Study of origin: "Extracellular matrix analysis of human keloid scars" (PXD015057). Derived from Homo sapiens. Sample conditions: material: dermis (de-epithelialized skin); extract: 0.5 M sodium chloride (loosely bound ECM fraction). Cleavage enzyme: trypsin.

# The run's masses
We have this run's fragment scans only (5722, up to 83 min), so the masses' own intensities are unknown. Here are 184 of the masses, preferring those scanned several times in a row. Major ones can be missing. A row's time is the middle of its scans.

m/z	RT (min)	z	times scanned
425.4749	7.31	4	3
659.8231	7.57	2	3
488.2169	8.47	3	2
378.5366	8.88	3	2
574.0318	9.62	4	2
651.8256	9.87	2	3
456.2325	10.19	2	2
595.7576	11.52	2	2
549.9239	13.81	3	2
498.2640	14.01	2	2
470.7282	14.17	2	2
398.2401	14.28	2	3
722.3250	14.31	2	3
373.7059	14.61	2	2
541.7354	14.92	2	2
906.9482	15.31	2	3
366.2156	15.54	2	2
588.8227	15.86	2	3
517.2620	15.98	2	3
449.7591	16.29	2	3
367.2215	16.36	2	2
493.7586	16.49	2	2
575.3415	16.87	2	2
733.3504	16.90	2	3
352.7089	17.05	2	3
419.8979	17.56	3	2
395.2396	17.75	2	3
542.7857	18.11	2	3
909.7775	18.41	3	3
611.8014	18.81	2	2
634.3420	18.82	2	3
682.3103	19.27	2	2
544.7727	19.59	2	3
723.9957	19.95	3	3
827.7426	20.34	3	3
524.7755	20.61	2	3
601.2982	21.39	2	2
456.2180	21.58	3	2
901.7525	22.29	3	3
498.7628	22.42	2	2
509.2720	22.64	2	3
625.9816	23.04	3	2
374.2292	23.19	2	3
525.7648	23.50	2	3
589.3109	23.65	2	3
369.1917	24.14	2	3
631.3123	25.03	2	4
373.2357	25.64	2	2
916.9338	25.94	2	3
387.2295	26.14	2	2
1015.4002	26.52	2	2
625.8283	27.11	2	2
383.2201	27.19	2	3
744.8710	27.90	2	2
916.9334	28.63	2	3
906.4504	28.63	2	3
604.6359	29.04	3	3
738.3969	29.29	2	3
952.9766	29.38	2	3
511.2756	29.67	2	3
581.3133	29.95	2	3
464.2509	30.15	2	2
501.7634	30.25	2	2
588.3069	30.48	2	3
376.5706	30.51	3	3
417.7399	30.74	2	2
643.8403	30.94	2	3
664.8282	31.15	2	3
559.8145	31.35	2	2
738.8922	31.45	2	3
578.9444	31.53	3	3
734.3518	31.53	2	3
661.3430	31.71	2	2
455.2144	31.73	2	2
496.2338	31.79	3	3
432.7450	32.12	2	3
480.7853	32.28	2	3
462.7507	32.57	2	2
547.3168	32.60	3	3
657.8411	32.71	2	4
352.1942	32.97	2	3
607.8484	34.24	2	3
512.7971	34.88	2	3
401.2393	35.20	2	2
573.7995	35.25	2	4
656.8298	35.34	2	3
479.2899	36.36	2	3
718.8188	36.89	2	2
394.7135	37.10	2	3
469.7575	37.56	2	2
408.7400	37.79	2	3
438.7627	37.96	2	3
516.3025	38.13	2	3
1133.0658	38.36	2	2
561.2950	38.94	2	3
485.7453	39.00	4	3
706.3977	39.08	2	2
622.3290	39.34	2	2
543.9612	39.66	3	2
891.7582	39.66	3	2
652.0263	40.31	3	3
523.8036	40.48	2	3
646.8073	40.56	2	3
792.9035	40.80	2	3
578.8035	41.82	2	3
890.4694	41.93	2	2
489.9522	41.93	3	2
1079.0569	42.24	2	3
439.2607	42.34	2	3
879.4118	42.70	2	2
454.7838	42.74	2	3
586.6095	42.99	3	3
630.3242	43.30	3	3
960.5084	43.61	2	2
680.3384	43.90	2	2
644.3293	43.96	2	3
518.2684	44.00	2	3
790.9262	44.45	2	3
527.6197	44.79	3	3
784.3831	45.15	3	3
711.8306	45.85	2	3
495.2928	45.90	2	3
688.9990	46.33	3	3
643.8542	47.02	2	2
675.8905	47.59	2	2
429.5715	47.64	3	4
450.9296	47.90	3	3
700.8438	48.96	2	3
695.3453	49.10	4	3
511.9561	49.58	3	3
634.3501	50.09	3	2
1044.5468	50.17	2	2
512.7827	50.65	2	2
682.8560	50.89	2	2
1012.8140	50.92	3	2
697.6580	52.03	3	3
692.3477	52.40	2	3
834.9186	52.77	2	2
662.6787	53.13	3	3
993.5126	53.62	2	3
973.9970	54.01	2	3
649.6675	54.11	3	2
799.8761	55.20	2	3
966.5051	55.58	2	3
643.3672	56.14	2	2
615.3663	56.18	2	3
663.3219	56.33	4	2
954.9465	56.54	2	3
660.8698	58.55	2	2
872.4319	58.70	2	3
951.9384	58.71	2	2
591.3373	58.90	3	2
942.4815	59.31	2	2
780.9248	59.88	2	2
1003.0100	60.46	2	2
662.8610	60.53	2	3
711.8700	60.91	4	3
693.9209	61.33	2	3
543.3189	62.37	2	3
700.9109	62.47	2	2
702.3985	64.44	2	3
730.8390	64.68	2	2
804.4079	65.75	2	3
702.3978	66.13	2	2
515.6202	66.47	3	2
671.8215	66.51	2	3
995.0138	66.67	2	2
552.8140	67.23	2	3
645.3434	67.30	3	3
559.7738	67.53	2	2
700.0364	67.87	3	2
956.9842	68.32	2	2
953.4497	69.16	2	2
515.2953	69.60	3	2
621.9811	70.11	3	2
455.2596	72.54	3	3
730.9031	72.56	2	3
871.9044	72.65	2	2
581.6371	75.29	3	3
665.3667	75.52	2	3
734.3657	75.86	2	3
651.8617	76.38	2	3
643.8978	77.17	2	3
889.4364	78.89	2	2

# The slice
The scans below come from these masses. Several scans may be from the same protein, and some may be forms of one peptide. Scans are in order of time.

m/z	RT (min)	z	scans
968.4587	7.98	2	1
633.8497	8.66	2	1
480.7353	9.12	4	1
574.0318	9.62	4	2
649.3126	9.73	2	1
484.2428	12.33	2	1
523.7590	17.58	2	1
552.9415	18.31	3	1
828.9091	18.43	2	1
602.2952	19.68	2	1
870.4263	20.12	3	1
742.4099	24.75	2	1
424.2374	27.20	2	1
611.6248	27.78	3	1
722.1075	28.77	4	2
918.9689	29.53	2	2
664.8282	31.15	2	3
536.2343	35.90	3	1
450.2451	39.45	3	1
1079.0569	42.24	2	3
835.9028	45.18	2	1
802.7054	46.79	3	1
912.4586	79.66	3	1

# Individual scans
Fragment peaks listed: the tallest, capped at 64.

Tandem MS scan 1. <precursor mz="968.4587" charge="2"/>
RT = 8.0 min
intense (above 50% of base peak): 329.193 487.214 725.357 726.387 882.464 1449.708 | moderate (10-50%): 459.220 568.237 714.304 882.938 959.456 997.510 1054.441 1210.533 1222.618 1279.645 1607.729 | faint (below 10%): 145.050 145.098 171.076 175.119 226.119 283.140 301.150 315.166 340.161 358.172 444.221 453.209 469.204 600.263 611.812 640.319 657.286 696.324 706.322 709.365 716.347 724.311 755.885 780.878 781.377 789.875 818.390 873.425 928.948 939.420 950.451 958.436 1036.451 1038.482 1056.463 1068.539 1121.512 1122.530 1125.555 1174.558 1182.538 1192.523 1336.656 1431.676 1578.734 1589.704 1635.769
Fragment matches: 175.119 (y1 +R); 329.193 (y3 +GP); 444.221 (y4 +D); 726.387 (y7 +PGK); 997.510 (y10 +DGV); 1068.539 (y11 +A); 1125.555 (y12 +G); 1222.618 (y13 +P); 611.812 (y13++); 1279.645 (y14 +G); 640.319 (y14++); 1336.656 (y15 +G); 1449.708 (y16 +P[Oxidation]); 725.357 (y16++); 1578.734 (y17 +E); 789.875 (y17++); 1635.769 (y18 +G); 818.390 (y18++); 301.150 (b3 +GDK); 358.172 (b4 +G); 487.214 (b5 +E); 600.263 (b6 +P[Oxidation]); 657.286 (b7 +G); 714.304 (b8 +G); 939.420 (b11 +PGA); 1054.441 (b12 +D); 1210.533 (b14 +GV); 1607.729 (b18); 709.365 (y7-NH3); 716.347 (y16-H2O++); 780.878 (y17-H2O++); 873.425 (y19-H2O++); 283.140 (b3-H2O); 340.161 (b4-H2O); 469.204 (b5-H2O); 1192.523 (b14-H2O); 1589.704 (b18-H2O); 459.220 (a5); 1182.538 (a14); 959.456 (parent-H2O++); 171.076 (int. P[Oxidation]G); 226.119 (int. PGA); 315.166 (int. KGE); 453.209 (int. P[Oxidation]GGPGA); 781.377 (y17-H2O++ iso1)
Ranking:
1. GDKGEP[Oxidation]GGPGADGVPGKDGPR (90%)
Source protein: Collagen alpha-1(III) chain (COL3A1, P02461)

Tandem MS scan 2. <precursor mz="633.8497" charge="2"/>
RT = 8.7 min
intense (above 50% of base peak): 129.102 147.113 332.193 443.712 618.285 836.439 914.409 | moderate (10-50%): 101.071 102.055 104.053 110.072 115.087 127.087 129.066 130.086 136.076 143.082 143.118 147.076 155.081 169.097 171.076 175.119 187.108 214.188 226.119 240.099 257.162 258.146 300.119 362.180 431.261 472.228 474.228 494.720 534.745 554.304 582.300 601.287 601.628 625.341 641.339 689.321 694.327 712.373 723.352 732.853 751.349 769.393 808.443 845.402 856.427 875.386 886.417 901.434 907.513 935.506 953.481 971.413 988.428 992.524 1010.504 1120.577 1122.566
Fragment matches: 147.113 (y1 +K); 332.193 (y3 +GQ); 431.261 (y4 +V); 472.228 (b5); 723.352 (b8 +PPG); 362.180 (b8++); 836.439 (b9 +I); 935.506 (b10 +V); 992.524 (b11 +G); 1120.577 (b12 +Q); 129.102 (y1-H2O); 130.086 (y1-NH3); 257.162 (y2-H2O); 258.146 (y2-NH3); 808.443 (a9); 907.513 (a10); 625.341 (parent-NH3++); 101.071 (immonium Q)
Ranking:
1. RGNSGPPGIVGQK (99%)
Source protein: Collagen alpha-3(VI) chain (COL6A3, P12111)

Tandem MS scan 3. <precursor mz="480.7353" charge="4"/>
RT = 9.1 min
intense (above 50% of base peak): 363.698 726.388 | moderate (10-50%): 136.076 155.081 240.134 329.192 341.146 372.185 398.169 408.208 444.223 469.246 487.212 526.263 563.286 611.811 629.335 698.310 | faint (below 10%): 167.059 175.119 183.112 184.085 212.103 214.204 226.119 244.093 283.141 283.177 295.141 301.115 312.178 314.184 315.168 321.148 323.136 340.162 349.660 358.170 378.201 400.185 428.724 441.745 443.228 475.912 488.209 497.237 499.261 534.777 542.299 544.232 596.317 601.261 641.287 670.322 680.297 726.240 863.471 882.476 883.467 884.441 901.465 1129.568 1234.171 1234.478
Relative to scan 1, the neutral mass is about 15.99 Da lighter. The peaks in common include that scan's b4, b5, y1, y3, y4, y7 and y13++. Shifted by that mass: scan 1's b7 to 641.287, b8 to 698.310.
Fragment matches: 175.119 (y1 +R); 329.192 (y3 +GP); 444.223 (y4 +D); 629.335 (y6 +GK); 315.168 (y6++); 726.388 (y7 +P); 363.698 (y7++); 882.476 (y9 +GV); 441.745 (y9++); 499.261 (y10++ +D); 534.777 (y11++ +A); 563.286 (y12++ +G); 611.811 (y13++ +P); 408.208 (y13+++); 358.170 (b4); 487.212 (b5 +E); 641.287 (b7 +PG); 321.148 (b7++); 698.310 (b8 +G); 349.660 (b8++); 526.263 (y11-NH3++); 283.141 (b3-H2O); 340.162 (b4-H2O); 341.146 (b4-NH3); 680.297 (b8-H2O); 155.081 (int. PG); 212.103 (int. PGG); 226.119 (int. PGA); 244.093 (int. GAD); 283.177 (int. PGK); 301.115 (int. GADG); 398.169 (int. PGADG); 497.237 (int. PGADGV)
Ranking:
1. GDKGEPGGPGADGVPGKDGPR (99%)
Source protein: Collagen alpha-1(III) chain (COL3A1, P02461)

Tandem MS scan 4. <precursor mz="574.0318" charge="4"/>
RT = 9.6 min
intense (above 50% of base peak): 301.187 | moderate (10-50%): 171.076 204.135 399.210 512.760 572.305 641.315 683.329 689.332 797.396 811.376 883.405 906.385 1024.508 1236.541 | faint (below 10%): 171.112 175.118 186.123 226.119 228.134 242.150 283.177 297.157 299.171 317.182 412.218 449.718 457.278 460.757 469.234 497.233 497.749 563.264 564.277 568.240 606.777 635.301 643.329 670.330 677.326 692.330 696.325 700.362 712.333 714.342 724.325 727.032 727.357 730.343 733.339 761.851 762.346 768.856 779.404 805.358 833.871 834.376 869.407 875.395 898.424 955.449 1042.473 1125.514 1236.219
Fragment matches: 204.135 (y2 +GK); 301.187 (y3 +P); 457.278 (y5 +GV); 572.305 (y6 +D); 700.362 (y8 +GA); 399.210 (y9++ +P); 1024.508 (y12 +P[Oxidation]GG); 512.760 (y12++); 727.357 (y16++); 641.315 (y21+++); 670.330 (y22+++ +S); 689.332 (y23+++ +G); 727.032 (y24+++ +L); 228.134 (b3 +GGL); 955.449 (b11); 635.301 (b14++ +KGE); 186.123 (y2-H2O); 283.177 (y3-H2O); 683.329 (y8-NH3); 779.404 (y9-H2O); 171.076 (int. P[Oxidation]G); 171.112 (int. GL); 226.119 (int. PGA); 242.150 (int. P[Oxidation]K); 299.171 (int. GP[Oxidation]K); 412.218 (int. P[Oxidation]GP[Oxidation]K); 497.233 (int. PGADGV)
Ranking:
1. GGLGSP[Oxidation]GP[Oxidation]KGDKGEP[Oxidation]GGPGADGVPGK (70%)
Source protein: Collagen alpha-1(III) chain (COL3A1, P02461), if the peptide is right

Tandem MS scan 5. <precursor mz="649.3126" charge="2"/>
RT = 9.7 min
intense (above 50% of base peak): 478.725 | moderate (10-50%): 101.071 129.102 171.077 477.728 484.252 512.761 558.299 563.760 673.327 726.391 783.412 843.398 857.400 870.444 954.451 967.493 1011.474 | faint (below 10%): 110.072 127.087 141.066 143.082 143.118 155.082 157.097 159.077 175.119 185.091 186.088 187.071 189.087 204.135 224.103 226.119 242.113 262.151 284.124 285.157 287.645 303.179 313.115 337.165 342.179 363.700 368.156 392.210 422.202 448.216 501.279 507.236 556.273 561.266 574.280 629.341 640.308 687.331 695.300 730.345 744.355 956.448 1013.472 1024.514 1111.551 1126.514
Fragment matches: 175.119 (y1 +R); 303.179 (y3 +GA); 501.279 (y5 +PT); 558.299 (y6 +G); 629.341 (y7 +A); 726.391 (y8 +P); 363.700 (y8++); 783.412 (y9 +G); 392.210 (y9++); 870.444 (y10 +S); 967.493 (y11 +P); 484.252 (y11++); 1024.514 (y12 +G); 512.761 (y12++); 1111.551 (y13 +S); 187.071 (b2 +GE); 313.115 (b4-H2O); 159.077 (a2); 640.308 (parent-H2O++); 224.103 (int. SGP-H2O); 226.119 (int. GPA); 242.113 (int. SGP)
Ranking:
1. GESGPSGPAGPTGAR (99%)
Source protein: Collagen alpha-1(I) chain (COL1A1, P02452)

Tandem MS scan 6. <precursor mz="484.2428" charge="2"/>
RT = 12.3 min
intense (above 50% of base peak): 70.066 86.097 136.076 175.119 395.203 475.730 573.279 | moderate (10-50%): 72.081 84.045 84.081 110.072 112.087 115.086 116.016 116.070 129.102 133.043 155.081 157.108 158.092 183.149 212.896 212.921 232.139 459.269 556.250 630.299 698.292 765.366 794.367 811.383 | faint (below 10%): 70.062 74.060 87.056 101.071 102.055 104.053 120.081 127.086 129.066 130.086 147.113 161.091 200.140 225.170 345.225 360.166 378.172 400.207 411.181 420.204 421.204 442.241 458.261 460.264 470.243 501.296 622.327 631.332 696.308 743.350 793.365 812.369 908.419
Fragment matches: 175.119 (y1 +R); 395.203 (y3 +GY); 698.292 (y6 +GMD); 811.383 (y7 +L); 458.261 (b4); 573.279 (b5 +D); 630.299 (b6 +G); 793.365 (b7 +Y); 157.108 (y1-H2O); 158.092 (y1-NH3); 378.172 (y3-NH3); 556.250 (b5-NH3); 765.366 (a7); 475.730 (parent-NH3++); 86.097 (immonium L/I); 104.053 (immonium M); 112.087 (immonium R-NH3); 136.076 (immonium Y)
Ranking:
1. RLGMDGYR (99%)
Source protein: Lysozyme C (LYZ, P61626)

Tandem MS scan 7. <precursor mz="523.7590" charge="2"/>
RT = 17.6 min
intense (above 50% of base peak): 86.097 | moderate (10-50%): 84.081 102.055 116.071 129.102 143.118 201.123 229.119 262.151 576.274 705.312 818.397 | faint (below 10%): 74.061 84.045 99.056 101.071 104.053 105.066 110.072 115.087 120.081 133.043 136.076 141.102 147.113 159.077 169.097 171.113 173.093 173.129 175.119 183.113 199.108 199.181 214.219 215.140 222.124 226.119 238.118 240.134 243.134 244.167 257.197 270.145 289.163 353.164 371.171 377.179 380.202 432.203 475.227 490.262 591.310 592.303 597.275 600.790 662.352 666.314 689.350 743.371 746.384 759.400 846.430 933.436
Fragment matches: 175.119 (y1 +R); 289.163 (y2 +N); 475.227 (y4 +GE); 238.118 (y4++); 576.274 (y5 +T); 705.312 (y6 +E); 353.164 (y6++); 818.397 (y7 +L); 933.436 (y8 +D); 229.119 (b2 +ID); 201.123 (a2); 74.061 (immonium T); 84.045 (immonium E-H2O); 86.097 (immonium L/I); 102.055 (immonium E)
Ranking:
1. IDLETGENR (99%)
Source protein: Prolow-density lipoprotein receptor-related protein 1 (LRP1, Q07954)

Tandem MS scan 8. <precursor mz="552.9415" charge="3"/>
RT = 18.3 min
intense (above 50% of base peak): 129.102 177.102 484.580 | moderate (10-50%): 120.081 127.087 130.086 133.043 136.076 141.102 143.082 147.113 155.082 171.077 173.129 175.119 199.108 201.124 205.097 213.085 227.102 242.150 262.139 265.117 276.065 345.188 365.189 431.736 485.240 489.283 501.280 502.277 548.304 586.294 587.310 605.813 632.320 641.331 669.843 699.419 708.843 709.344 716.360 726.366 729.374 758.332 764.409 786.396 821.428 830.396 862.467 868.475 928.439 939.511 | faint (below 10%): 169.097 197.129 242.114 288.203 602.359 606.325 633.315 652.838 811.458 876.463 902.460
Fragment matches: 175.119 (y1 +R); 345.188 (y3 +P[Oxidation]G); 501.280 (y5 +GV); 632.320 (y6 +M); 729.374 (y7 +P); 365.189 (y7++); 786.396 (y8 +G); 171.077 (b2 +GP[Oxidation]); 485.240 (b5 +KGE); 758.332 (b8 +TGD); 928.439 (b10 +LG); 143.082 (a2)
Ranking:
1. GP[Oxidation]KGETGDLGPMGVP[Oxidation]GR (35%)
Source protein: Collagen alpha-3(VI) chain (COL6A3, P12111), if the peptide is right

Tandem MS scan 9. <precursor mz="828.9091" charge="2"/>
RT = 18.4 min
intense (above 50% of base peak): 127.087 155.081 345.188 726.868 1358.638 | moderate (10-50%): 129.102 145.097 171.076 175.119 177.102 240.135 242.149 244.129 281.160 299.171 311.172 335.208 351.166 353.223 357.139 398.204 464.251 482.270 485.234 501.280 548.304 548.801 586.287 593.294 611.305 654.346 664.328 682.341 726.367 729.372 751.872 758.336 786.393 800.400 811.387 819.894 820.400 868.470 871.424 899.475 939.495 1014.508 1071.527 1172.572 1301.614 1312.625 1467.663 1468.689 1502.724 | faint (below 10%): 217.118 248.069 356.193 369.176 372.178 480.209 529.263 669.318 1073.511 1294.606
Fragment matches: 175.119 (y1 +R); 345.188 (y3 +P[Oxidation]G); 501.280 (y5 +GV); 729.372 (y7 +PM); 786.393 (y8 +G); 899.475 (y9 +L); 1014.508 (y10 +D); 1071.527 (y11 +G); 1172.572 (y12 +T); 1301.614 (y13 +E); 1358.638 (y14 +G); 800.400 (y16++ +P[Oxidation]K); 171.076 (b2 +GP[Oxidation]); 299.171 (b3 +K); 356.193 (b4 +G); 485.234 (b5 +E); 586.287 (b6 +T); 758.336 (b8 +GD); 871.424 (b9 +L); 1312.625 (b14); 281.160 (b3-H2O); 1294.606 (b14-H2O); 819.894 (parent-H2O++); 820.400 (parent-NH3++); 127.087 (int. GP-CO); 155.081 (int. GP); 242.149 (int. P[Oxidation]K); 529.263 (int. P[Oxidation]KGET)
Ranking:
1. GP[Oxidation]KGETGDLGPMGVP[Oxidation]GR (30%)
Source protein: Collagen alpha-3(VI) chain (COL6A3, P12111), if the peptide is right

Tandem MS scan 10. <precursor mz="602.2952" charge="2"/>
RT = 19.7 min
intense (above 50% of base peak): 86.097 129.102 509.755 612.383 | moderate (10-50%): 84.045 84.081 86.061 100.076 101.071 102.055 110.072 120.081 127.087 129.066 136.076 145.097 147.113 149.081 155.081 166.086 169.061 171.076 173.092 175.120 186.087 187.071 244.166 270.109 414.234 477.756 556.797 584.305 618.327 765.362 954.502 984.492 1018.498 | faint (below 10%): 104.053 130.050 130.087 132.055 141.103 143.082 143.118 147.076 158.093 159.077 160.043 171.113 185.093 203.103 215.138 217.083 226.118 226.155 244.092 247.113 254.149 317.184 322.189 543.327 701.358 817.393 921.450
Fragment matches: 147.113 (y1 +K); 244.166 (y2 +P); 414.234 (y4 +P[Oxidation]G); 618.327 (y6 +GF); 765.362 (y7 +M[Oxidation]); 921.450 (y9 +GV); 1018.498 (y10 +P); 509.755 (y10++); 186.087 (b2 +GQ); 129.102 (y1-H2O); 130.087 (y1-NH3); 226.155 (y2-H2O); 701.358 (y7-CH4SO); 954.502 (y10-CH4SO); 477.756 (y10-CH4SO++); 169.061 (b2-NH3); 158.093 (a2); 254.149 (int. PGV); 84.045 (immonium Q-NH3); 84.081 (immonium K-NH3); 101.071 (immonium Q); 104.053 (immonium M); 120.081 (immonium F)
Ranking:
1. GQPGVM[Oxidation]GFP[Oxidation]GPK (65%)
Source protein: Collagen alpha-1(III) chain (COL3A1, P02461) (or a close relative), if the peptide is right

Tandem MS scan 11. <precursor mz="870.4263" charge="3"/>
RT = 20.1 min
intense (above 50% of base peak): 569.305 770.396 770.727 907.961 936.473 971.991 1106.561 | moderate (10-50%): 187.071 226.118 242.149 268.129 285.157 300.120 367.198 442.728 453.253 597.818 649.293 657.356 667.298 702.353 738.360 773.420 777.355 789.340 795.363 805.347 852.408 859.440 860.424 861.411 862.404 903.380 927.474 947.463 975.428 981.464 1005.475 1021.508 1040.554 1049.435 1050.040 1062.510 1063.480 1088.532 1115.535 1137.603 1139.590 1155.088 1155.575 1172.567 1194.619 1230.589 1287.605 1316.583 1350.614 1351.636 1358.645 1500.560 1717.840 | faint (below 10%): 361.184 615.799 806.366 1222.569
Fragment matches: 361.184 (y3 +GER); 773.420 (y7); 1040.554 (y10 +P[Oxidation]GP); 1137.603 (y11 +P); 569.305 (y11++); 1194.619 (y12 +G); 597.818 (y12++); 859.440 (y19++); 907.961 (y20++ +P); 936.473 (y21++ +G); 971.991 (y22++ +A); 1050.040 (y24++ +GV); 1106.561 (y25++ +P[Oxidation]); 1155.088 (y26++ +P); 187.071 (b2 +GE); 667.298 (b8); 795.363 (b10 +AG); 927.474 (y21-H2O++); 649.293 (b8-H2O); 777.355 (b10-H2O); 226.118 (int. PQ); 268.129 (int. GPP[Oxidation]); 285.157 (int. QGV); 367.198 (int. PP[Oxidation]GV)
Ranking:
1. GEGGPP[Oxidation]GVAGPPGGSGPAGPP[Oxidation]GPQGVKGER (35%)
Source protein: Collagen alpha-1(III) chain (COL3A1, P02461), if the peptide is right

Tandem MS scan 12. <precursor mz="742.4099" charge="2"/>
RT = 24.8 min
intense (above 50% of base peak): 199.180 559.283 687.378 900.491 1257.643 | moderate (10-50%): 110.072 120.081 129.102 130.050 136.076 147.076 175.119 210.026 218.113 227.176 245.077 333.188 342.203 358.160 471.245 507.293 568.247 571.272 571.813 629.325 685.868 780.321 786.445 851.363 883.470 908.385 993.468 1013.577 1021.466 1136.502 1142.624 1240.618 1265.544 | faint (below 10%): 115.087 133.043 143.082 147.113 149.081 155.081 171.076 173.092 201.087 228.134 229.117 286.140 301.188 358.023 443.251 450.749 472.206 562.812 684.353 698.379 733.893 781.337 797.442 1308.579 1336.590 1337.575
Fragment matches: 175.119 (y1 +R); 333.188 (y3 +GT); 559.283 (y5 +PE); 687.378 (y6 +K); 786.445 (y7 +V); 900.491 (y8 +N); 450.749 (y8++); 1013.577 (y9 +L); 507.293 (y9++); 1142.624 (y10 +E); 571.813 (y10++); 1257.643 (y11 +D); 629.325 (y11++); 685.868 (y12++ +I); 227.176 (b2 +II); 342.203 (b3 +D); 471.245 (b4 +E); 698.379 (b6 +LN); 797.442 (b7 +V); 883.470 (y8-NH3); 562.812 (y10-H2O++); 1240.618 (y11-NH3); 199.180 (a2); 443.251 (a4); 733.893 (parent-NH3++); 228.134 (int. LN); 229.117 (int. ID); 245.077 (int. DE); 358.160 (int. IDE); 472.206 (int. DELN)
Ranking:
1. IIDELNVKPEGTR (99%)
Source protein: Collagen alpha-3(VI) chain (COL6A3, P12111)

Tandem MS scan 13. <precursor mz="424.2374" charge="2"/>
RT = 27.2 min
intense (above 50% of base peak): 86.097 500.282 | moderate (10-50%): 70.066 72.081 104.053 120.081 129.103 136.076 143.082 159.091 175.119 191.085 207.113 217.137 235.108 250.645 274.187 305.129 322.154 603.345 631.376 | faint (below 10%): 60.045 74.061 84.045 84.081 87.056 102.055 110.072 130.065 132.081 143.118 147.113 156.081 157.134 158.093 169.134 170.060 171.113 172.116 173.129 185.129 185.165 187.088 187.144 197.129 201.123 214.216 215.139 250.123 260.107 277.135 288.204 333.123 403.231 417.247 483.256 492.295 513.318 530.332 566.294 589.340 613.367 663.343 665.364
Fragment matches: 175.119 (y1 +R); 403.231 (y3 +LD); 500.282 (y4 +P); 250.645 (y4++); 613.367 (y5 +L); 235.108 (b2 +SF); 158.093 (y1-NH3); 483.256 (y4-NH3); 60.045 (a1); 207.113 (a2); 70.066 (immonium P); 86.097 (immonium L/I); 120.081 (immonium F)
Ranking:
1. SFLPLDR (30%)
2. SFIPVER (30%)
The evidence is split between these peptides.

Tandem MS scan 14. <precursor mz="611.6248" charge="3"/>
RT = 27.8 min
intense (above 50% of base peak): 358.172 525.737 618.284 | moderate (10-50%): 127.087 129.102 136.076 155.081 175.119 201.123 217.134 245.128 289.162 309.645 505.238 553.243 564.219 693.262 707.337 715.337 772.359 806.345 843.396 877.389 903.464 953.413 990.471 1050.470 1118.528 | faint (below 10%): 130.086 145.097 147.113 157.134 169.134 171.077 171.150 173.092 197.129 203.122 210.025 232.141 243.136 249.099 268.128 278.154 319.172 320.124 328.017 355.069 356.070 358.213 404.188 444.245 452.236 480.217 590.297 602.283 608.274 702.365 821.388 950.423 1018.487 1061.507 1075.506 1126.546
Fragment matches: 175.119 (y1 +R); 232.141 (y2 +G); 319.172 (y3 +S); 505.238 (y5 +GE); 618.284 (y6 +P[Oxidation]); 309.645 (y6++); 715.337 (y7 +P); 358.172 (y7++); 772.359 (y8 +G); 843.396 (y9 +A); 1126.546 (y12 +P[Oxidation]GL); 155.081 (b2 +GP); 268.128 (b3 +P[Oxidation]); 553.243 (b6 +GPM); 877.389 (b10); 990.471 (b11 +L); 1061.507 (b12 +A); 1118.528 (b13 +G); 404.188 (b5-H2O); 127.087 (a2); 171.077 (int. P[Oxidation]G)
Ranking:
1. GPP[Oxidation]GPMGPP[Oxidation]GLAGPP[Oxidation]GESGR (65%)
Source protein: Collagen alpha-1(I) chain (COL1A1, P02452), if the peptide is right

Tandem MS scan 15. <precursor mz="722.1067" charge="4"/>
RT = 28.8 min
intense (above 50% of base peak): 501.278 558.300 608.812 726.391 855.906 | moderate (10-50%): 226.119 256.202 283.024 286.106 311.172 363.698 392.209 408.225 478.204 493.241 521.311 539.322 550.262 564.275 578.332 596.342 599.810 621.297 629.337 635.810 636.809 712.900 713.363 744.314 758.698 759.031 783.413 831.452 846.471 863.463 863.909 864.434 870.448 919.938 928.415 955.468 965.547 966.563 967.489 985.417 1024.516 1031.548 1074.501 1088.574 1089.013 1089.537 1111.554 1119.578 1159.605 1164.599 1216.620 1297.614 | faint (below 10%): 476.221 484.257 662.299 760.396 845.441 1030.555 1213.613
Fragment matches: 501.278 (y5); 558.300 (y6 +G); 629.337 (y7 +A); 726.391 (y8 +P); 363.698 (y8++); 783.413 (y9 +G); 392.209 (y9++); 870.448 (y10 +S); 967.489 (y11 +P); 484.257 (y11++); 1024.516 (y12 +G); 1111.554 (y13 +S); 1297.614 (y15 +GE); 713.363 (y16++ +K); 855.906 (y19++ +P[Oxidation]GD); 919.938 (y21++ +GA); 955.468 (y22++ +A); 539.322 (b6); 596.342 (b7 +G); 863.463 (b10 +PP[Oxidation]G); 311.172 (b4-H2O); 408.225 (b5-H2O); 521.311 (b6-H2O); 578.332 (b7-H2O); 226.119 (int. GPA); 286.106 (int. P[Oxidation]GD)
Ranking:
1. GLTGPIGPP[Oxidation]GP[Oxidation]AGAP[Oxidation]GDKGESGPSGPAGPTGAR (45%)
2. GLTGPIGP[Oxidation]P[Oxidation]GPAGAP[Oxidation]GDKGESGPSGPAGPTGAR (15%)
3. GLTGPIGP[Oxidation]PGP[Oxidation]AGAP[Oxidation]GDKGESGPSGPAGPTGAR (10%)
The peaks do not settle the modification site.
Source protein: Collagen alpha-1(I) chain (COL1A1, P02452), if the peptide is right

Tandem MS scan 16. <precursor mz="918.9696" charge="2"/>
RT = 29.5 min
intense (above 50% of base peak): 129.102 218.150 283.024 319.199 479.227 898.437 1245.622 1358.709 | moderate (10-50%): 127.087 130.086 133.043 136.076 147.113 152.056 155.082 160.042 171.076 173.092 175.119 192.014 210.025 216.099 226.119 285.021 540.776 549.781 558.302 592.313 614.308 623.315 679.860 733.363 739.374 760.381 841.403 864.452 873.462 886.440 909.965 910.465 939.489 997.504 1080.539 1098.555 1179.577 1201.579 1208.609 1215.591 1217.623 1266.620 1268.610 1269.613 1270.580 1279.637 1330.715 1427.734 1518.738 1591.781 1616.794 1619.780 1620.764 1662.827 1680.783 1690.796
Fragment matches: 147.113 (y1 +K); 218.150 (y2 +A); 319.199 (y3 +T); 479.227 (y4 +C[Carbamidomethyl]); 592.313 (y5 +I); 739.374 (y6 +F); 939.489 (y8 +VT); 1279.637 (y12); 216.099 (b2 +SQ); 558.302 (b5 +SVR); 898.437 (b9); 997.504 (b10 +V); 1098.555 (b11 +T); 549.781 (b11++); 1245.622 (b12 +F); 623.315 (b12++); 1358.709 (b13 +I); 679.860 (b13++); 1518.738 (b14 +C[Carbamidomethyl]); 1619.780 (b15 +T); 129.102 (y1-H2O); 130.086 (y1-NH3); 1080.539 (b11-H2O); 540.776 (b11-H2O++); 614.308 (b12-H2O++); 1217.623 (a12); 1330.715 (a13); 1591.781 (a15); 909.965 (parent-H2O++); 910.465 (parent-NH3++); 127.087 (int. PG-CO); 155.082 (int. PG); 173.092 (int. TA); 226.119 (int. PGA); 133.043 (immonium C(cam))
Ranking:
1. SQSVRPGADVTFIC[Carbamidomethyl]TAK (99%)
Source protein: Basement membrane-specific heparan sulfate proteoglycan core protein (HSPG2, P98160)

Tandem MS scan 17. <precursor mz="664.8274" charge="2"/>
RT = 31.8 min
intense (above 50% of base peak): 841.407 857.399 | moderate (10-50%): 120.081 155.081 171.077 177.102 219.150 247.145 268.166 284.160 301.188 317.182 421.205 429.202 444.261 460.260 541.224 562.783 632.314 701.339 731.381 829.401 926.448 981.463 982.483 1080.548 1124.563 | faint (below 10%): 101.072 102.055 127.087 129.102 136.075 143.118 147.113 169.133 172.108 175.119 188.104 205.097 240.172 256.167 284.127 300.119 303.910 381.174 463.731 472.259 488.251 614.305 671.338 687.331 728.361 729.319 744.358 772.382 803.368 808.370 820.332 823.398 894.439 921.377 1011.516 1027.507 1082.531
Fragment matches: 147.113 (y1 +K); 301.188 (y3 +PG); 671.338 (y7); 728.361 (y8 +G); 841.407 (y9 +P[Oxidation]); 421.205 (y9++); 1011.516 (y11 +GL); 1124.563 (y12 +P[Oxidation]); 562.783 (y12++); 205.097 (b2 +GF); 488.251 (b5 +P[Oxidation]GL); 129.102 (y1-H2O); 284.160 (y3-NH3); 823.398 (y9-H2O); 177.102 (a2); 460.260 (a5); 284.127 (int. GEP); 541.224 (int. P[Oxidation]GPSGE); 102.055 (immonium E); 120.081 (immonium F)
Ranking:
1. GFP[Oxidation]GLP[Oxidation]GPSGEPGK (45%)
2. GFP[Oxidation]GLPGPSGEP[Oxidation]GK (20%)
3. GFPGLP[Oxidation]GPSGEP[Oxidation]GK (5%)
The peaks do not settle the modification site.
Source protein: Collagen alpha-1(I) chain (COL1A1, P02452) (or a close relative), if the peptide is right

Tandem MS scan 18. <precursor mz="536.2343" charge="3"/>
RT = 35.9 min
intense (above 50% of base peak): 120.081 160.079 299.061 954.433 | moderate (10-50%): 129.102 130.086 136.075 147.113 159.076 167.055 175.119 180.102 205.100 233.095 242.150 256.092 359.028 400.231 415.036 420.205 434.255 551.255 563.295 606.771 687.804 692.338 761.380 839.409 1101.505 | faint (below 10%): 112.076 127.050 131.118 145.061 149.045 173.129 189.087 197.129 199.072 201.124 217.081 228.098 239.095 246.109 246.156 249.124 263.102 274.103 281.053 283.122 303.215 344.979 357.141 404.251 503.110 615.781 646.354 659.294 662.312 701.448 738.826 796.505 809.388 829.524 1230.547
Fragment matches: 175.119 (y1 +R); 303.215 (y2 +K); 434.255 (y3 +M); 563.295 (y4 +E); 692.338 (y5 +E); 839.409 (y6 +F); 420.205 (y6++); 954.433 (y7 +D); 1101.505 (y8 +F); 551.255 (y8++); 1230.547 (y9 +E); 615.781 (y9++); 659.294 (y10++ +S); 687.804 (y11++ +G); 233.095 (b2 +MT); 606.771 (y9-H2O++); 205.100 (a2); 228.098 (int. TGS-H2O); 246.109 (int. TGS); 256.092 (int. GSE-H2O); 274.103 (int. GSE); 120.081 (immonium F)
Ranking:
1. MTGSEFDFEEMKR (99%)
Source protein: Rab GDP dissociation inhibitor beta (GDI2, P50395)

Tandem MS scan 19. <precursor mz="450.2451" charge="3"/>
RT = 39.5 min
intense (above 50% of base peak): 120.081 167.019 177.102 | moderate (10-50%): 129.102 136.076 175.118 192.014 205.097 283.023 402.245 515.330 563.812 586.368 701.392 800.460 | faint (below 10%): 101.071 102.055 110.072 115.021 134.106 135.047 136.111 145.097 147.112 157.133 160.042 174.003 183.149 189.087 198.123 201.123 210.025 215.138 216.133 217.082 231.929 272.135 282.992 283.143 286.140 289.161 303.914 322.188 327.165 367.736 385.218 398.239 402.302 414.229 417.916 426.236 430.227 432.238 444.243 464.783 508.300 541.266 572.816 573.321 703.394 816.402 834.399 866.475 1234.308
Fragment matches: 175.118 (y1 +R); 289.161 (y2 +N); 402.245 (y3 +L); 515.330 (y4 +I); 586.368 (y5 +A); 701.392 (y6 +D); 800.460 (y7 +V); 464.783 (y8++ +K); 508.300 (y9++ +S); 572.816 (y10++ +E); 205.097 (b2 +GF); 834.399 (b8); 272.135 (y2-NH3); 385.218 (y3-NH3); 563.812 (y10-H2O++); 177.102 (a2); 444.243 (parent-H2O+++); 189.087 (int. ES-CO); 198.123 (int. SK-H2O); 216.133 (int. SK); 217.082 (int. ES); 286.140 (int. VDA); 430.227 (int. SKVD); 102.055 (immonium E); 120.081 (immonium F)
Ranking:
1. GFESKVDAILNR (99%)
Source protein: Collagen alpha-3(VI) chain (COL6A3, P12111)

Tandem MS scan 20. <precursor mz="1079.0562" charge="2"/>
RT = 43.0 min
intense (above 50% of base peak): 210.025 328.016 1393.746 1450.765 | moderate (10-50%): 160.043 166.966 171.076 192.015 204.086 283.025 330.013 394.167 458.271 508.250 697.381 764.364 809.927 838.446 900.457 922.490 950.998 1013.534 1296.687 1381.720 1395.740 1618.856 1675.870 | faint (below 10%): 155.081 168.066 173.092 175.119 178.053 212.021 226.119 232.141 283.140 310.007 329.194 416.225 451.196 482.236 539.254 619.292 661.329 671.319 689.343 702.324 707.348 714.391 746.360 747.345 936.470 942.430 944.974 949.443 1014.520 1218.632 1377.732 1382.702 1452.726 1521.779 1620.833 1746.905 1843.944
Fragment matches: 175.119 (y1 +R); 329.194 (y3 +GP); 416.225 (y4 +S); 714.391 (y7 +QGI); 900.457 (y9 +GE); 1013.534 (y10 +I); 1296.687 (y13 +P[Oxidation]GL); 1393.746 (y14 +P); 697.381 (y14++); 1450.765 (y15 +G); 1521.779 (y16 +A); 1618.856 (y17 +P); 809.927 (y17++); 1675.870 (y18 +G); 838.446 (y18++); 1746.905 (y19 +A); 1843.944 (y20 +P); 922.490 (y20++); 950.998 (y21++ +G); 482.236 (b6); 539.254 (b7 +G); 707.348 (b9 +PA); 764.364 (b10 +G); 394.167 (b5-NH3); 619.292 (b8-NH3); 689.343 (b9-H2O); 746.360 (b10-H2O); 747.345 (b10-NH3); 155.081 (int. GP); 171.076 (int. P[Oxidation]G); 226.119 (int. GPA); 283.140 (int. QGP)
Ranking:
1. GAQGPAGPAGPP[Oxidation]GLIGEQGISGPR (70%)
Source protein: Collagen alpha-3(VI) chain (COL6A3, P12111), if the peptide is right

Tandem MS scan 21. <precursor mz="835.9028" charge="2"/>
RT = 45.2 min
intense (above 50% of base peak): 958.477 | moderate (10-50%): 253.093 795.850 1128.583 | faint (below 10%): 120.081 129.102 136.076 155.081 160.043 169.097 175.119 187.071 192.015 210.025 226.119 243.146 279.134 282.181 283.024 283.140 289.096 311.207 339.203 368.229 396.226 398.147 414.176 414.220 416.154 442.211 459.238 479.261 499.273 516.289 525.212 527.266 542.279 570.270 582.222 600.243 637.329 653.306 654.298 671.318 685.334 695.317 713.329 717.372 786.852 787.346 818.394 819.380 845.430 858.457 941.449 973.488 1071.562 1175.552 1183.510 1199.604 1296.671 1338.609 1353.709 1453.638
Fragment matches: 175.119 (y1 +R); 717.372 (y7); 845.430 (y9 +GA); 958.477 (y10 +P[Oxidation]); 1071.562 (y11 +I); 1128.583 (y12 +G); 1296.671 (y14 +PA); 187.071 (b2 +GE); 600.243 (b7); 713.329 (b8 +I); 941.449 (y10-NH3); 525.212 (b6-H2O); 695.317 (b8-H2O); 685.334 (a8); 155.081 (int. GP); 169.097 (int. PA); 226.119 (int. GPA); 283.140 (int. GPAG); 339.203 (int. PAGI)
Ranking:
1. GEMGPAGIP[Oxidation]GAP[Oxidation]GLMGAR (80%)
2. GEMGPAGIP[Oxidation]GAPGLM[Oxidation]GAR (10%)
The peaks do not settle the modification site.
Source protein: Collagen alpha-1(III) chain (COL3A1, P02461)

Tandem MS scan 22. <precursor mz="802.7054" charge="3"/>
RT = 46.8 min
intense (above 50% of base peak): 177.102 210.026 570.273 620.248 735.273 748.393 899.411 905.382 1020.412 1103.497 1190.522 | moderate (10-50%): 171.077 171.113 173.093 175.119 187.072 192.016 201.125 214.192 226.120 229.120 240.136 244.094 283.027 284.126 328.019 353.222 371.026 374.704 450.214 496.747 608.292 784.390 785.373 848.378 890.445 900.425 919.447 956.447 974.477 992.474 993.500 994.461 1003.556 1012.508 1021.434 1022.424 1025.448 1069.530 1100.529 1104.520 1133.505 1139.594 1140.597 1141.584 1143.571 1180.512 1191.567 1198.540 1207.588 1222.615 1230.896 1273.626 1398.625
Fragment matches: 620.248 (y6); 735.273 (y7 +D); 848.378 (y8 +L); 905.382 (y9 +G); 1020.412 (y10 +D); 1133.505 (y11 +L); 1190.522 (y12 +G); 974.477 (b10); 1103.497 (b11 +E); 1273.626 (b13 +IG); 899.411 (b9-H2O); 900.425 (b9-NH3); 450.214 (b9-H2O++); 956.447 (b10-H2O); 177.102 (a2)
Ranking:
1. GFP[Oxidation]GEKGEVGEIGLDGLDGEDGDK (30%)
Source protein: Collagen alpha-3(VI) chain (COL6A3, P12111), if the peptide is right

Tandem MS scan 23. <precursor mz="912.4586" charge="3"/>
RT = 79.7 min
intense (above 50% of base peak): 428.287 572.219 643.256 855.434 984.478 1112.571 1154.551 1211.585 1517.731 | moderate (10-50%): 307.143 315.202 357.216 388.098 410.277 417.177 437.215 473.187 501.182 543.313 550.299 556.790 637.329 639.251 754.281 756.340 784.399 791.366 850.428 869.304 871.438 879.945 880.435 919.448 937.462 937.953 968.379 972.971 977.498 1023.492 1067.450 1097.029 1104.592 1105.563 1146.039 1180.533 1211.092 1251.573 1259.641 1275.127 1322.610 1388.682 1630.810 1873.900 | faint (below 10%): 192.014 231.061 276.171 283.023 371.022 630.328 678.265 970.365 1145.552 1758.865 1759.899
Fragment matches: 437.215 (y3 +FDR); 550.299 (y4 +L); 637.329 (y5 +S); 784.399 (y6 +F); 855.434 (y7 +A); 984.478 (y8 +E); 1112.571 (y9 +K); 556.790 (y9++); 1259.641 (y10 +F); 630.328 (y10++); 1388.682 (y11 +E); 1517.731 (y12 +E); 1630.810 (y13 +I); 1758.865 (y14 +Q); 879.945 (y14++); 1873.900 (y15 +D); 937.462 (y15++); 972.971 (y16++ +A); 1023.492 (y17++ +T); 1097.029 (y18++ +F); 1154.551 (y19++ +D); 1211.092 (y20++ +I); 1275.127 (y21++ +K); 850.428 (y21+++); 315.202 (b3 +SVK); 428.287 (b4 +I); 543.313 (b5 +D); 977.498 (b9); 1105.563 (b10 +Q); 1146.039 (y19-NH3++); 410.277 (b4-H2O); 276.171 (int. FK); 357.216 (int. KID); 1211.585 (y20++ iso1)
Ranking:
1. SVKIDFTADQIEEFKEAFSLFDR (99%)
Source protein: Myosin light chain 4 (MYL4, P12829)

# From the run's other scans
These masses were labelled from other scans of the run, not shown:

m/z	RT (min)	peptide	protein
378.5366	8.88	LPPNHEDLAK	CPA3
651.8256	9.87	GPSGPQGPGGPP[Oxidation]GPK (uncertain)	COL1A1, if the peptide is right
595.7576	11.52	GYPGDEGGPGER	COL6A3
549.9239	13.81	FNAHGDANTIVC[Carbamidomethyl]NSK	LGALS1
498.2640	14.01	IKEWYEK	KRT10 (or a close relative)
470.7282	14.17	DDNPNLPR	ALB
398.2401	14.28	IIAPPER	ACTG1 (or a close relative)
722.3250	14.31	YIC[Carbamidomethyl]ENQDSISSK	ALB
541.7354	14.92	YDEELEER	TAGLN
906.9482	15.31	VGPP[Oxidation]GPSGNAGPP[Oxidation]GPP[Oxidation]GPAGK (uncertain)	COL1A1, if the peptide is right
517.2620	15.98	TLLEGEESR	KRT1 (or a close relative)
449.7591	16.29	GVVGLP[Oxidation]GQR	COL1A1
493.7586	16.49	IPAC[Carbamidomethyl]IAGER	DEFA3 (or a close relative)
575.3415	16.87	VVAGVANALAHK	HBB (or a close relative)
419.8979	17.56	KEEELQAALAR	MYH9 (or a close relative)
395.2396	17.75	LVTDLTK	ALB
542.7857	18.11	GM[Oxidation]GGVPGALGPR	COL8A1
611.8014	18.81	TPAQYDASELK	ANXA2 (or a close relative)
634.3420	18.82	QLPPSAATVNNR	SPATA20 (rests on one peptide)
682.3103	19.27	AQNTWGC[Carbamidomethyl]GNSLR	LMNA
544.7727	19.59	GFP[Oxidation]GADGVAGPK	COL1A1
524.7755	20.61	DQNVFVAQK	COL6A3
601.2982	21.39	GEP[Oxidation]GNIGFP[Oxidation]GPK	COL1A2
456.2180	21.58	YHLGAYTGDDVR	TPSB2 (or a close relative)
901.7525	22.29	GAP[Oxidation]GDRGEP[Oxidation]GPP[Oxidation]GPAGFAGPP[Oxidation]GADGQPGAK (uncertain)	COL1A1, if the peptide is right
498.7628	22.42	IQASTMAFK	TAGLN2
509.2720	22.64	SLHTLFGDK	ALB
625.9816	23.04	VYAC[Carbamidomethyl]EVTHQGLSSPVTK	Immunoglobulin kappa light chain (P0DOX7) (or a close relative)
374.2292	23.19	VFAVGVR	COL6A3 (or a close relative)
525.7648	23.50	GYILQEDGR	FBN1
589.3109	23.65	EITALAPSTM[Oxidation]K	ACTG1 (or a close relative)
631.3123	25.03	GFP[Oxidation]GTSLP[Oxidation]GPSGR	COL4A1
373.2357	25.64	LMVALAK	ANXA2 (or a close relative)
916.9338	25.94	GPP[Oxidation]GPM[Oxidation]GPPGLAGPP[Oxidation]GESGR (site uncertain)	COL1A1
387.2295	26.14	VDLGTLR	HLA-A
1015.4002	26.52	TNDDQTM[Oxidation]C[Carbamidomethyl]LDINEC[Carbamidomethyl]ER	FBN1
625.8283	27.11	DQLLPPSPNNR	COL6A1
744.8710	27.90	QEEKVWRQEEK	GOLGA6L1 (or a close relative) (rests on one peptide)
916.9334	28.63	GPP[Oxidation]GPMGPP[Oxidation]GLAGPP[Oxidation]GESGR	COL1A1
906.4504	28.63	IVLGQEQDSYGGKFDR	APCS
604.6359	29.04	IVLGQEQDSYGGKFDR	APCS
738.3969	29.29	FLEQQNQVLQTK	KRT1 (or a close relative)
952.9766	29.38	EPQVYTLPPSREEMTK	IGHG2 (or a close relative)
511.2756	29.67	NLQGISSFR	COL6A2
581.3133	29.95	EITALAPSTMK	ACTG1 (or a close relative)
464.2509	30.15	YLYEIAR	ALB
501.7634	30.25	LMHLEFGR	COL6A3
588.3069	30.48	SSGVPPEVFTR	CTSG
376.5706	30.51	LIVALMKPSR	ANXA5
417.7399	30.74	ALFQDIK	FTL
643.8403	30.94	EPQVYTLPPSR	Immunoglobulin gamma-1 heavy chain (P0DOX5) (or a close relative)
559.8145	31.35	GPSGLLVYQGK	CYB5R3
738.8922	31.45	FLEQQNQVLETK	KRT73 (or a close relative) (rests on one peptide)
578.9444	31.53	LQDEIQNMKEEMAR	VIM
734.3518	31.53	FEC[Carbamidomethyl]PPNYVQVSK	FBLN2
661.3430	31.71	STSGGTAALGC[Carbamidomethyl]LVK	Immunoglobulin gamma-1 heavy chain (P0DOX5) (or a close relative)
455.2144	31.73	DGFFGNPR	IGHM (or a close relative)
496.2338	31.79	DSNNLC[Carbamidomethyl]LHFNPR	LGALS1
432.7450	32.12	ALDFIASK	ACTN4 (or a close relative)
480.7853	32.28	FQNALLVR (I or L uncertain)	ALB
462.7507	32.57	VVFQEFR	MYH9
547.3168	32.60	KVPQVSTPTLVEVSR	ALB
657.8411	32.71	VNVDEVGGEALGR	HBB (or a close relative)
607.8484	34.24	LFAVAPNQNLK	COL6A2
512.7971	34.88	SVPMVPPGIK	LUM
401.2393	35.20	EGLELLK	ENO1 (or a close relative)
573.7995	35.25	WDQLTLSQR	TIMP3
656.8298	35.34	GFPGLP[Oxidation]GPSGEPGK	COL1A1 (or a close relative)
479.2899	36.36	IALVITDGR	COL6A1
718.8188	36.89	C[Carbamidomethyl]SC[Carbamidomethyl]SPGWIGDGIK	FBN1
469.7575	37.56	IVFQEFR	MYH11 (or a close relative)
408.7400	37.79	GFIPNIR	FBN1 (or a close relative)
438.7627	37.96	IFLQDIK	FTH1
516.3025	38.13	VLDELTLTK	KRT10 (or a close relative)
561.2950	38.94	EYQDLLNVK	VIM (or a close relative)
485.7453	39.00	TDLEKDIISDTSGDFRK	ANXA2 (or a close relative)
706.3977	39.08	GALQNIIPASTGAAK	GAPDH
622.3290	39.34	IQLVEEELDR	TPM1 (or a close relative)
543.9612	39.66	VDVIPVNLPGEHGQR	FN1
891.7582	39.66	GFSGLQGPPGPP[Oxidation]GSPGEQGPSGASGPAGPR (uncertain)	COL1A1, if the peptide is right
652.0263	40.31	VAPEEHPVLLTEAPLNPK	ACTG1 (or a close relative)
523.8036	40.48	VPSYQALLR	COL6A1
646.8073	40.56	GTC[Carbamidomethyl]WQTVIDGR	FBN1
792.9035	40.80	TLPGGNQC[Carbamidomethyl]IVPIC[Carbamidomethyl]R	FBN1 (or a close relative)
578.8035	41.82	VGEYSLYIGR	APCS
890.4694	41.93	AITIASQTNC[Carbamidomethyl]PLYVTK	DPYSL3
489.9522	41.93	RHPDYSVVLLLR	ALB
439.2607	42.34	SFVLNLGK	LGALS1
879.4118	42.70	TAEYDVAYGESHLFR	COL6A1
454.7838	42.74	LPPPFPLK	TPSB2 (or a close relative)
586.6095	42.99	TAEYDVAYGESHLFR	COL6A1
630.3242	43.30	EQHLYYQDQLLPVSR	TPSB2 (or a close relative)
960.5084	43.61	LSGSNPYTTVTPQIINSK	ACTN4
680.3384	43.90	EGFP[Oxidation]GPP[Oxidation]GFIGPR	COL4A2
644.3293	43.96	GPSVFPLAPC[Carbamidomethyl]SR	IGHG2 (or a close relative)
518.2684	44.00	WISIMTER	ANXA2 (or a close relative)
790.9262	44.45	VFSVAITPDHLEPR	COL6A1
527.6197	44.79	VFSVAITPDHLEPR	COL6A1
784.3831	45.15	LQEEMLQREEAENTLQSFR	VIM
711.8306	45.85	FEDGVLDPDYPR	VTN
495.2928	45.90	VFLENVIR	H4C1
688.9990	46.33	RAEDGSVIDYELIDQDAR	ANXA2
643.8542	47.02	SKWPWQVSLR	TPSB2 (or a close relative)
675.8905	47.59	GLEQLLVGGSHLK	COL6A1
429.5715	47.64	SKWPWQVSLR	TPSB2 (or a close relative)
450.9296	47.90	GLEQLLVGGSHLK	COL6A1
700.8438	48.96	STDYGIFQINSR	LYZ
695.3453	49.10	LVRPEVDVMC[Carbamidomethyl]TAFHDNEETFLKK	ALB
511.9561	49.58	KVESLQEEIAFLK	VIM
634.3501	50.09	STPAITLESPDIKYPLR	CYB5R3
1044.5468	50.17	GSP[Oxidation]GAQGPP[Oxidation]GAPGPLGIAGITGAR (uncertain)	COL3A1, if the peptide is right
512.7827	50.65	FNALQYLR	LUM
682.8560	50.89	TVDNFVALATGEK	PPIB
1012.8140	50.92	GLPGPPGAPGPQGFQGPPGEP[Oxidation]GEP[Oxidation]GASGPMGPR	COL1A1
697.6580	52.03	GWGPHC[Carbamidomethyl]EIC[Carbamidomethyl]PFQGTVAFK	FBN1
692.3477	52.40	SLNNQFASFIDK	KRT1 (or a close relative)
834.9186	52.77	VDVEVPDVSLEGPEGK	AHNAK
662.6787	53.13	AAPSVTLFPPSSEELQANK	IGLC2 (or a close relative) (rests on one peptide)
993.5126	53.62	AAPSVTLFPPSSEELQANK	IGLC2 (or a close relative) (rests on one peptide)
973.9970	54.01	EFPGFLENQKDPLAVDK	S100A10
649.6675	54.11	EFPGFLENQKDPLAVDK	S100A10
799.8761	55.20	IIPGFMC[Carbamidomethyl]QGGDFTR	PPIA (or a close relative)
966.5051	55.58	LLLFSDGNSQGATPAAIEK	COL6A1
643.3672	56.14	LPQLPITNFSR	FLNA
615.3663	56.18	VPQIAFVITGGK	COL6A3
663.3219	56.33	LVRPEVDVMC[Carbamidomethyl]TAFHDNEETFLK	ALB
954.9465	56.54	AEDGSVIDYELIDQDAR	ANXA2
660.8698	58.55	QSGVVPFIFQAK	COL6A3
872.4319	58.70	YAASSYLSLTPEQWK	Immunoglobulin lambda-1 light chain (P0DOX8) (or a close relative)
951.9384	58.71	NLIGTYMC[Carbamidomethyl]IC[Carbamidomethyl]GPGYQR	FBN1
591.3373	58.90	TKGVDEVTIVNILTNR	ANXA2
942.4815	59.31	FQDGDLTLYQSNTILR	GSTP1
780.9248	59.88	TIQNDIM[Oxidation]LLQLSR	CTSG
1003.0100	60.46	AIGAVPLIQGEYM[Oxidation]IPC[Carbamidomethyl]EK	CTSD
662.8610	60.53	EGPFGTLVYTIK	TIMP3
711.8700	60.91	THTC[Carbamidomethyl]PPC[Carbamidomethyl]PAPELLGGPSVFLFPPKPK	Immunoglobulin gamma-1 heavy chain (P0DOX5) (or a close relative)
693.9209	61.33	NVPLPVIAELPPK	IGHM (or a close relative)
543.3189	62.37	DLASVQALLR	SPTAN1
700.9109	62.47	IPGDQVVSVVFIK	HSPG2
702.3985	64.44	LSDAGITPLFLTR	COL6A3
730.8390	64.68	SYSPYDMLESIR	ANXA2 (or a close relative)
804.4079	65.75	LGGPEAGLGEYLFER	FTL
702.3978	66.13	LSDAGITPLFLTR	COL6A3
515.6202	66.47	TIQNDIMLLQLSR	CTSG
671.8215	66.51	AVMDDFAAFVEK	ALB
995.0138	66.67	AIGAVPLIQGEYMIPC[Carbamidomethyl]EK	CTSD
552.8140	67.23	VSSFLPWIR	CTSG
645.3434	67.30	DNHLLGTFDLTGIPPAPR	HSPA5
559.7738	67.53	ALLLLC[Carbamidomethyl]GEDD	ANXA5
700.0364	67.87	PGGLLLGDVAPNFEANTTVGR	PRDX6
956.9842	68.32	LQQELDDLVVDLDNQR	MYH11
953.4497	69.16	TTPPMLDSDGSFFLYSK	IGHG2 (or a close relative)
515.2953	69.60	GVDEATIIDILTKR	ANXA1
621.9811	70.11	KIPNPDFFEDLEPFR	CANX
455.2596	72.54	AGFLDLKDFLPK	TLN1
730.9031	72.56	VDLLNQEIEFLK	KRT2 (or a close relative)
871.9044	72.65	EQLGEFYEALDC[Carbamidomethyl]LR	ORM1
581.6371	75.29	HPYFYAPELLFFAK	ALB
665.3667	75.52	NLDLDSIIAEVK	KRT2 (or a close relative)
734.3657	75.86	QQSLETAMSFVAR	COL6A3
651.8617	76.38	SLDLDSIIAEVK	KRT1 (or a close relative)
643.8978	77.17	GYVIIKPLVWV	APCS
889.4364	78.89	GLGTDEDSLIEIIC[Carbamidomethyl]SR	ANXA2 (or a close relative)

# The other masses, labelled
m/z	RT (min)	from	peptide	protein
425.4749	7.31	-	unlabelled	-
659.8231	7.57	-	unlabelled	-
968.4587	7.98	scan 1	GDKGEP[Oxidation]GGPGADGVPGKDGPR	COL3A1
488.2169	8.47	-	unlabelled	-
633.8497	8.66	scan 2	RGNSGPPGIVGQK	COL6A3
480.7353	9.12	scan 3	GDKGEPGGPGADGVPGKDGPR	COL3A1
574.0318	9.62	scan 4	GGLGSP[Oxidation]GP[Oxidation]KGDKGEP[Oxidation]GGPGADGVPGK (uncertain)	COL3A1, if the peptide is right
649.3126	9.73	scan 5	GESGPSGPAGPTGAR	COL1A1
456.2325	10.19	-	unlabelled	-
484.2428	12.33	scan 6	RLGMDGYR	LYZ
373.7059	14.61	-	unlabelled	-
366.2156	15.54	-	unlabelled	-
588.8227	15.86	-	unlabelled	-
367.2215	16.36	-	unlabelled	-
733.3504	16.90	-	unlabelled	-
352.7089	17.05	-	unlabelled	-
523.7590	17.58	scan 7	IDLETGENR	LRP1
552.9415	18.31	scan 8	GP[Oxidation]KGETGDLGPMGVP[Oxidation]GR (only a guess)	COL6A3, if the peptide is right
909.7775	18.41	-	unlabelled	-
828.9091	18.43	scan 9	GP[Oxidation]KGETGDLGPMGVP[Oxidation]GR (only a guess)	COL6A3, if the peptide is right
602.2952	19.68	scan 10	GQPGVM[Oxidation]GFP[Oxidation]GPK (uncertain)	COL3A1 (or a close relative), if the peptide is right
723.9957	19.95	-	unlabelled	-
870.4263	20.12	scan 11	GEGGPP[Oxidation]GVAGPPGGSGPAGPP[Oxidation]GPQGVKGER (only a guess)	COL3A1, if the peptide is right
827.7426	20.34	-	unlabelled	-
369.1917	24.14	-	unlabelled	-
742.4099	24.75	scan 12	IIDELNVKPEGTR	COL6A3
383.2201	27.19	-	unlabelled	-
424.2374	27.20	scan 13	SFLPLDR (only a guess)	-
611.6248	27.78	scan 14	GPP[Oxidation]GPMGPP[Oxidation]GLAGPP[Oxidation]GESGR (uncertain)	COL1A1, if the peptide is right
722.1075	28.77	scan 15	GLTGPIGPP[Oxidation]GP[Oxidation]AGAP[Oxidation]GDKGESGPSGPAGPTGAR (only a guess)	COL1A1, if the peptide is right
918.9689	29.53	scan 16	SQSVRPGADVTFIC[Carbamidomethyl]TAK	HSPG2
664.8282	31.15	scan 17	GFP[Oxidation]GLP[Oxidation]GPSGEPGK (only a guess)	COL1A1 (or a close relative), if the peptide is right
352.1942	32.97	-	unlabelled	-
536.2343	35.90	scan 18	MTGSEFDFEEMKR	GDI2
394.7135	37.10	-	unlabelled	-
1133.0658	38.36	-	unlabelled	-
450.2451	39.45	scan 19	GFESKVDAILNR	COL6A3
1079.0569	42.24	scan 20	GAQGPAGPAGPP[Oxidation]GLIGEQGISGPR (uncertain)	COL6A3, if the peptide is right
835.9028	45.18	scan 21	GEMGPAGIP[Oxidation]GAP[Oxidation]GLMGAR (site uncertain)	COL3A1
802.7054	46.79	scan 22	GFP[Oxidation]GEKGEVGEIGLDGLDGEDGDK (only a guess)	COL6A3, if the peptide is right
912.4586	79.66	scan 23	SVKIDFTADQIEEFKEAFSLFDR	MYL4

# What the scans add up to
- Scans 1, 3 and 21: 2 peptides of Collagen alpha-1(III) chain (COL3A1, P02461). These scans cover residues 396-413 and 741-761 of its 1466 residues. Scans 4, 10 and 11 may belong here too.
- Scans 2, 12 and 19: 3 peptides of Collagen alpha-3(VI) chain (COL6A3, P12111). These scans cover residues 862-874, 1857-1868 and 2343-2355 of its 3177 residues. Scans 8, 9, 20 and 22 may belong here too.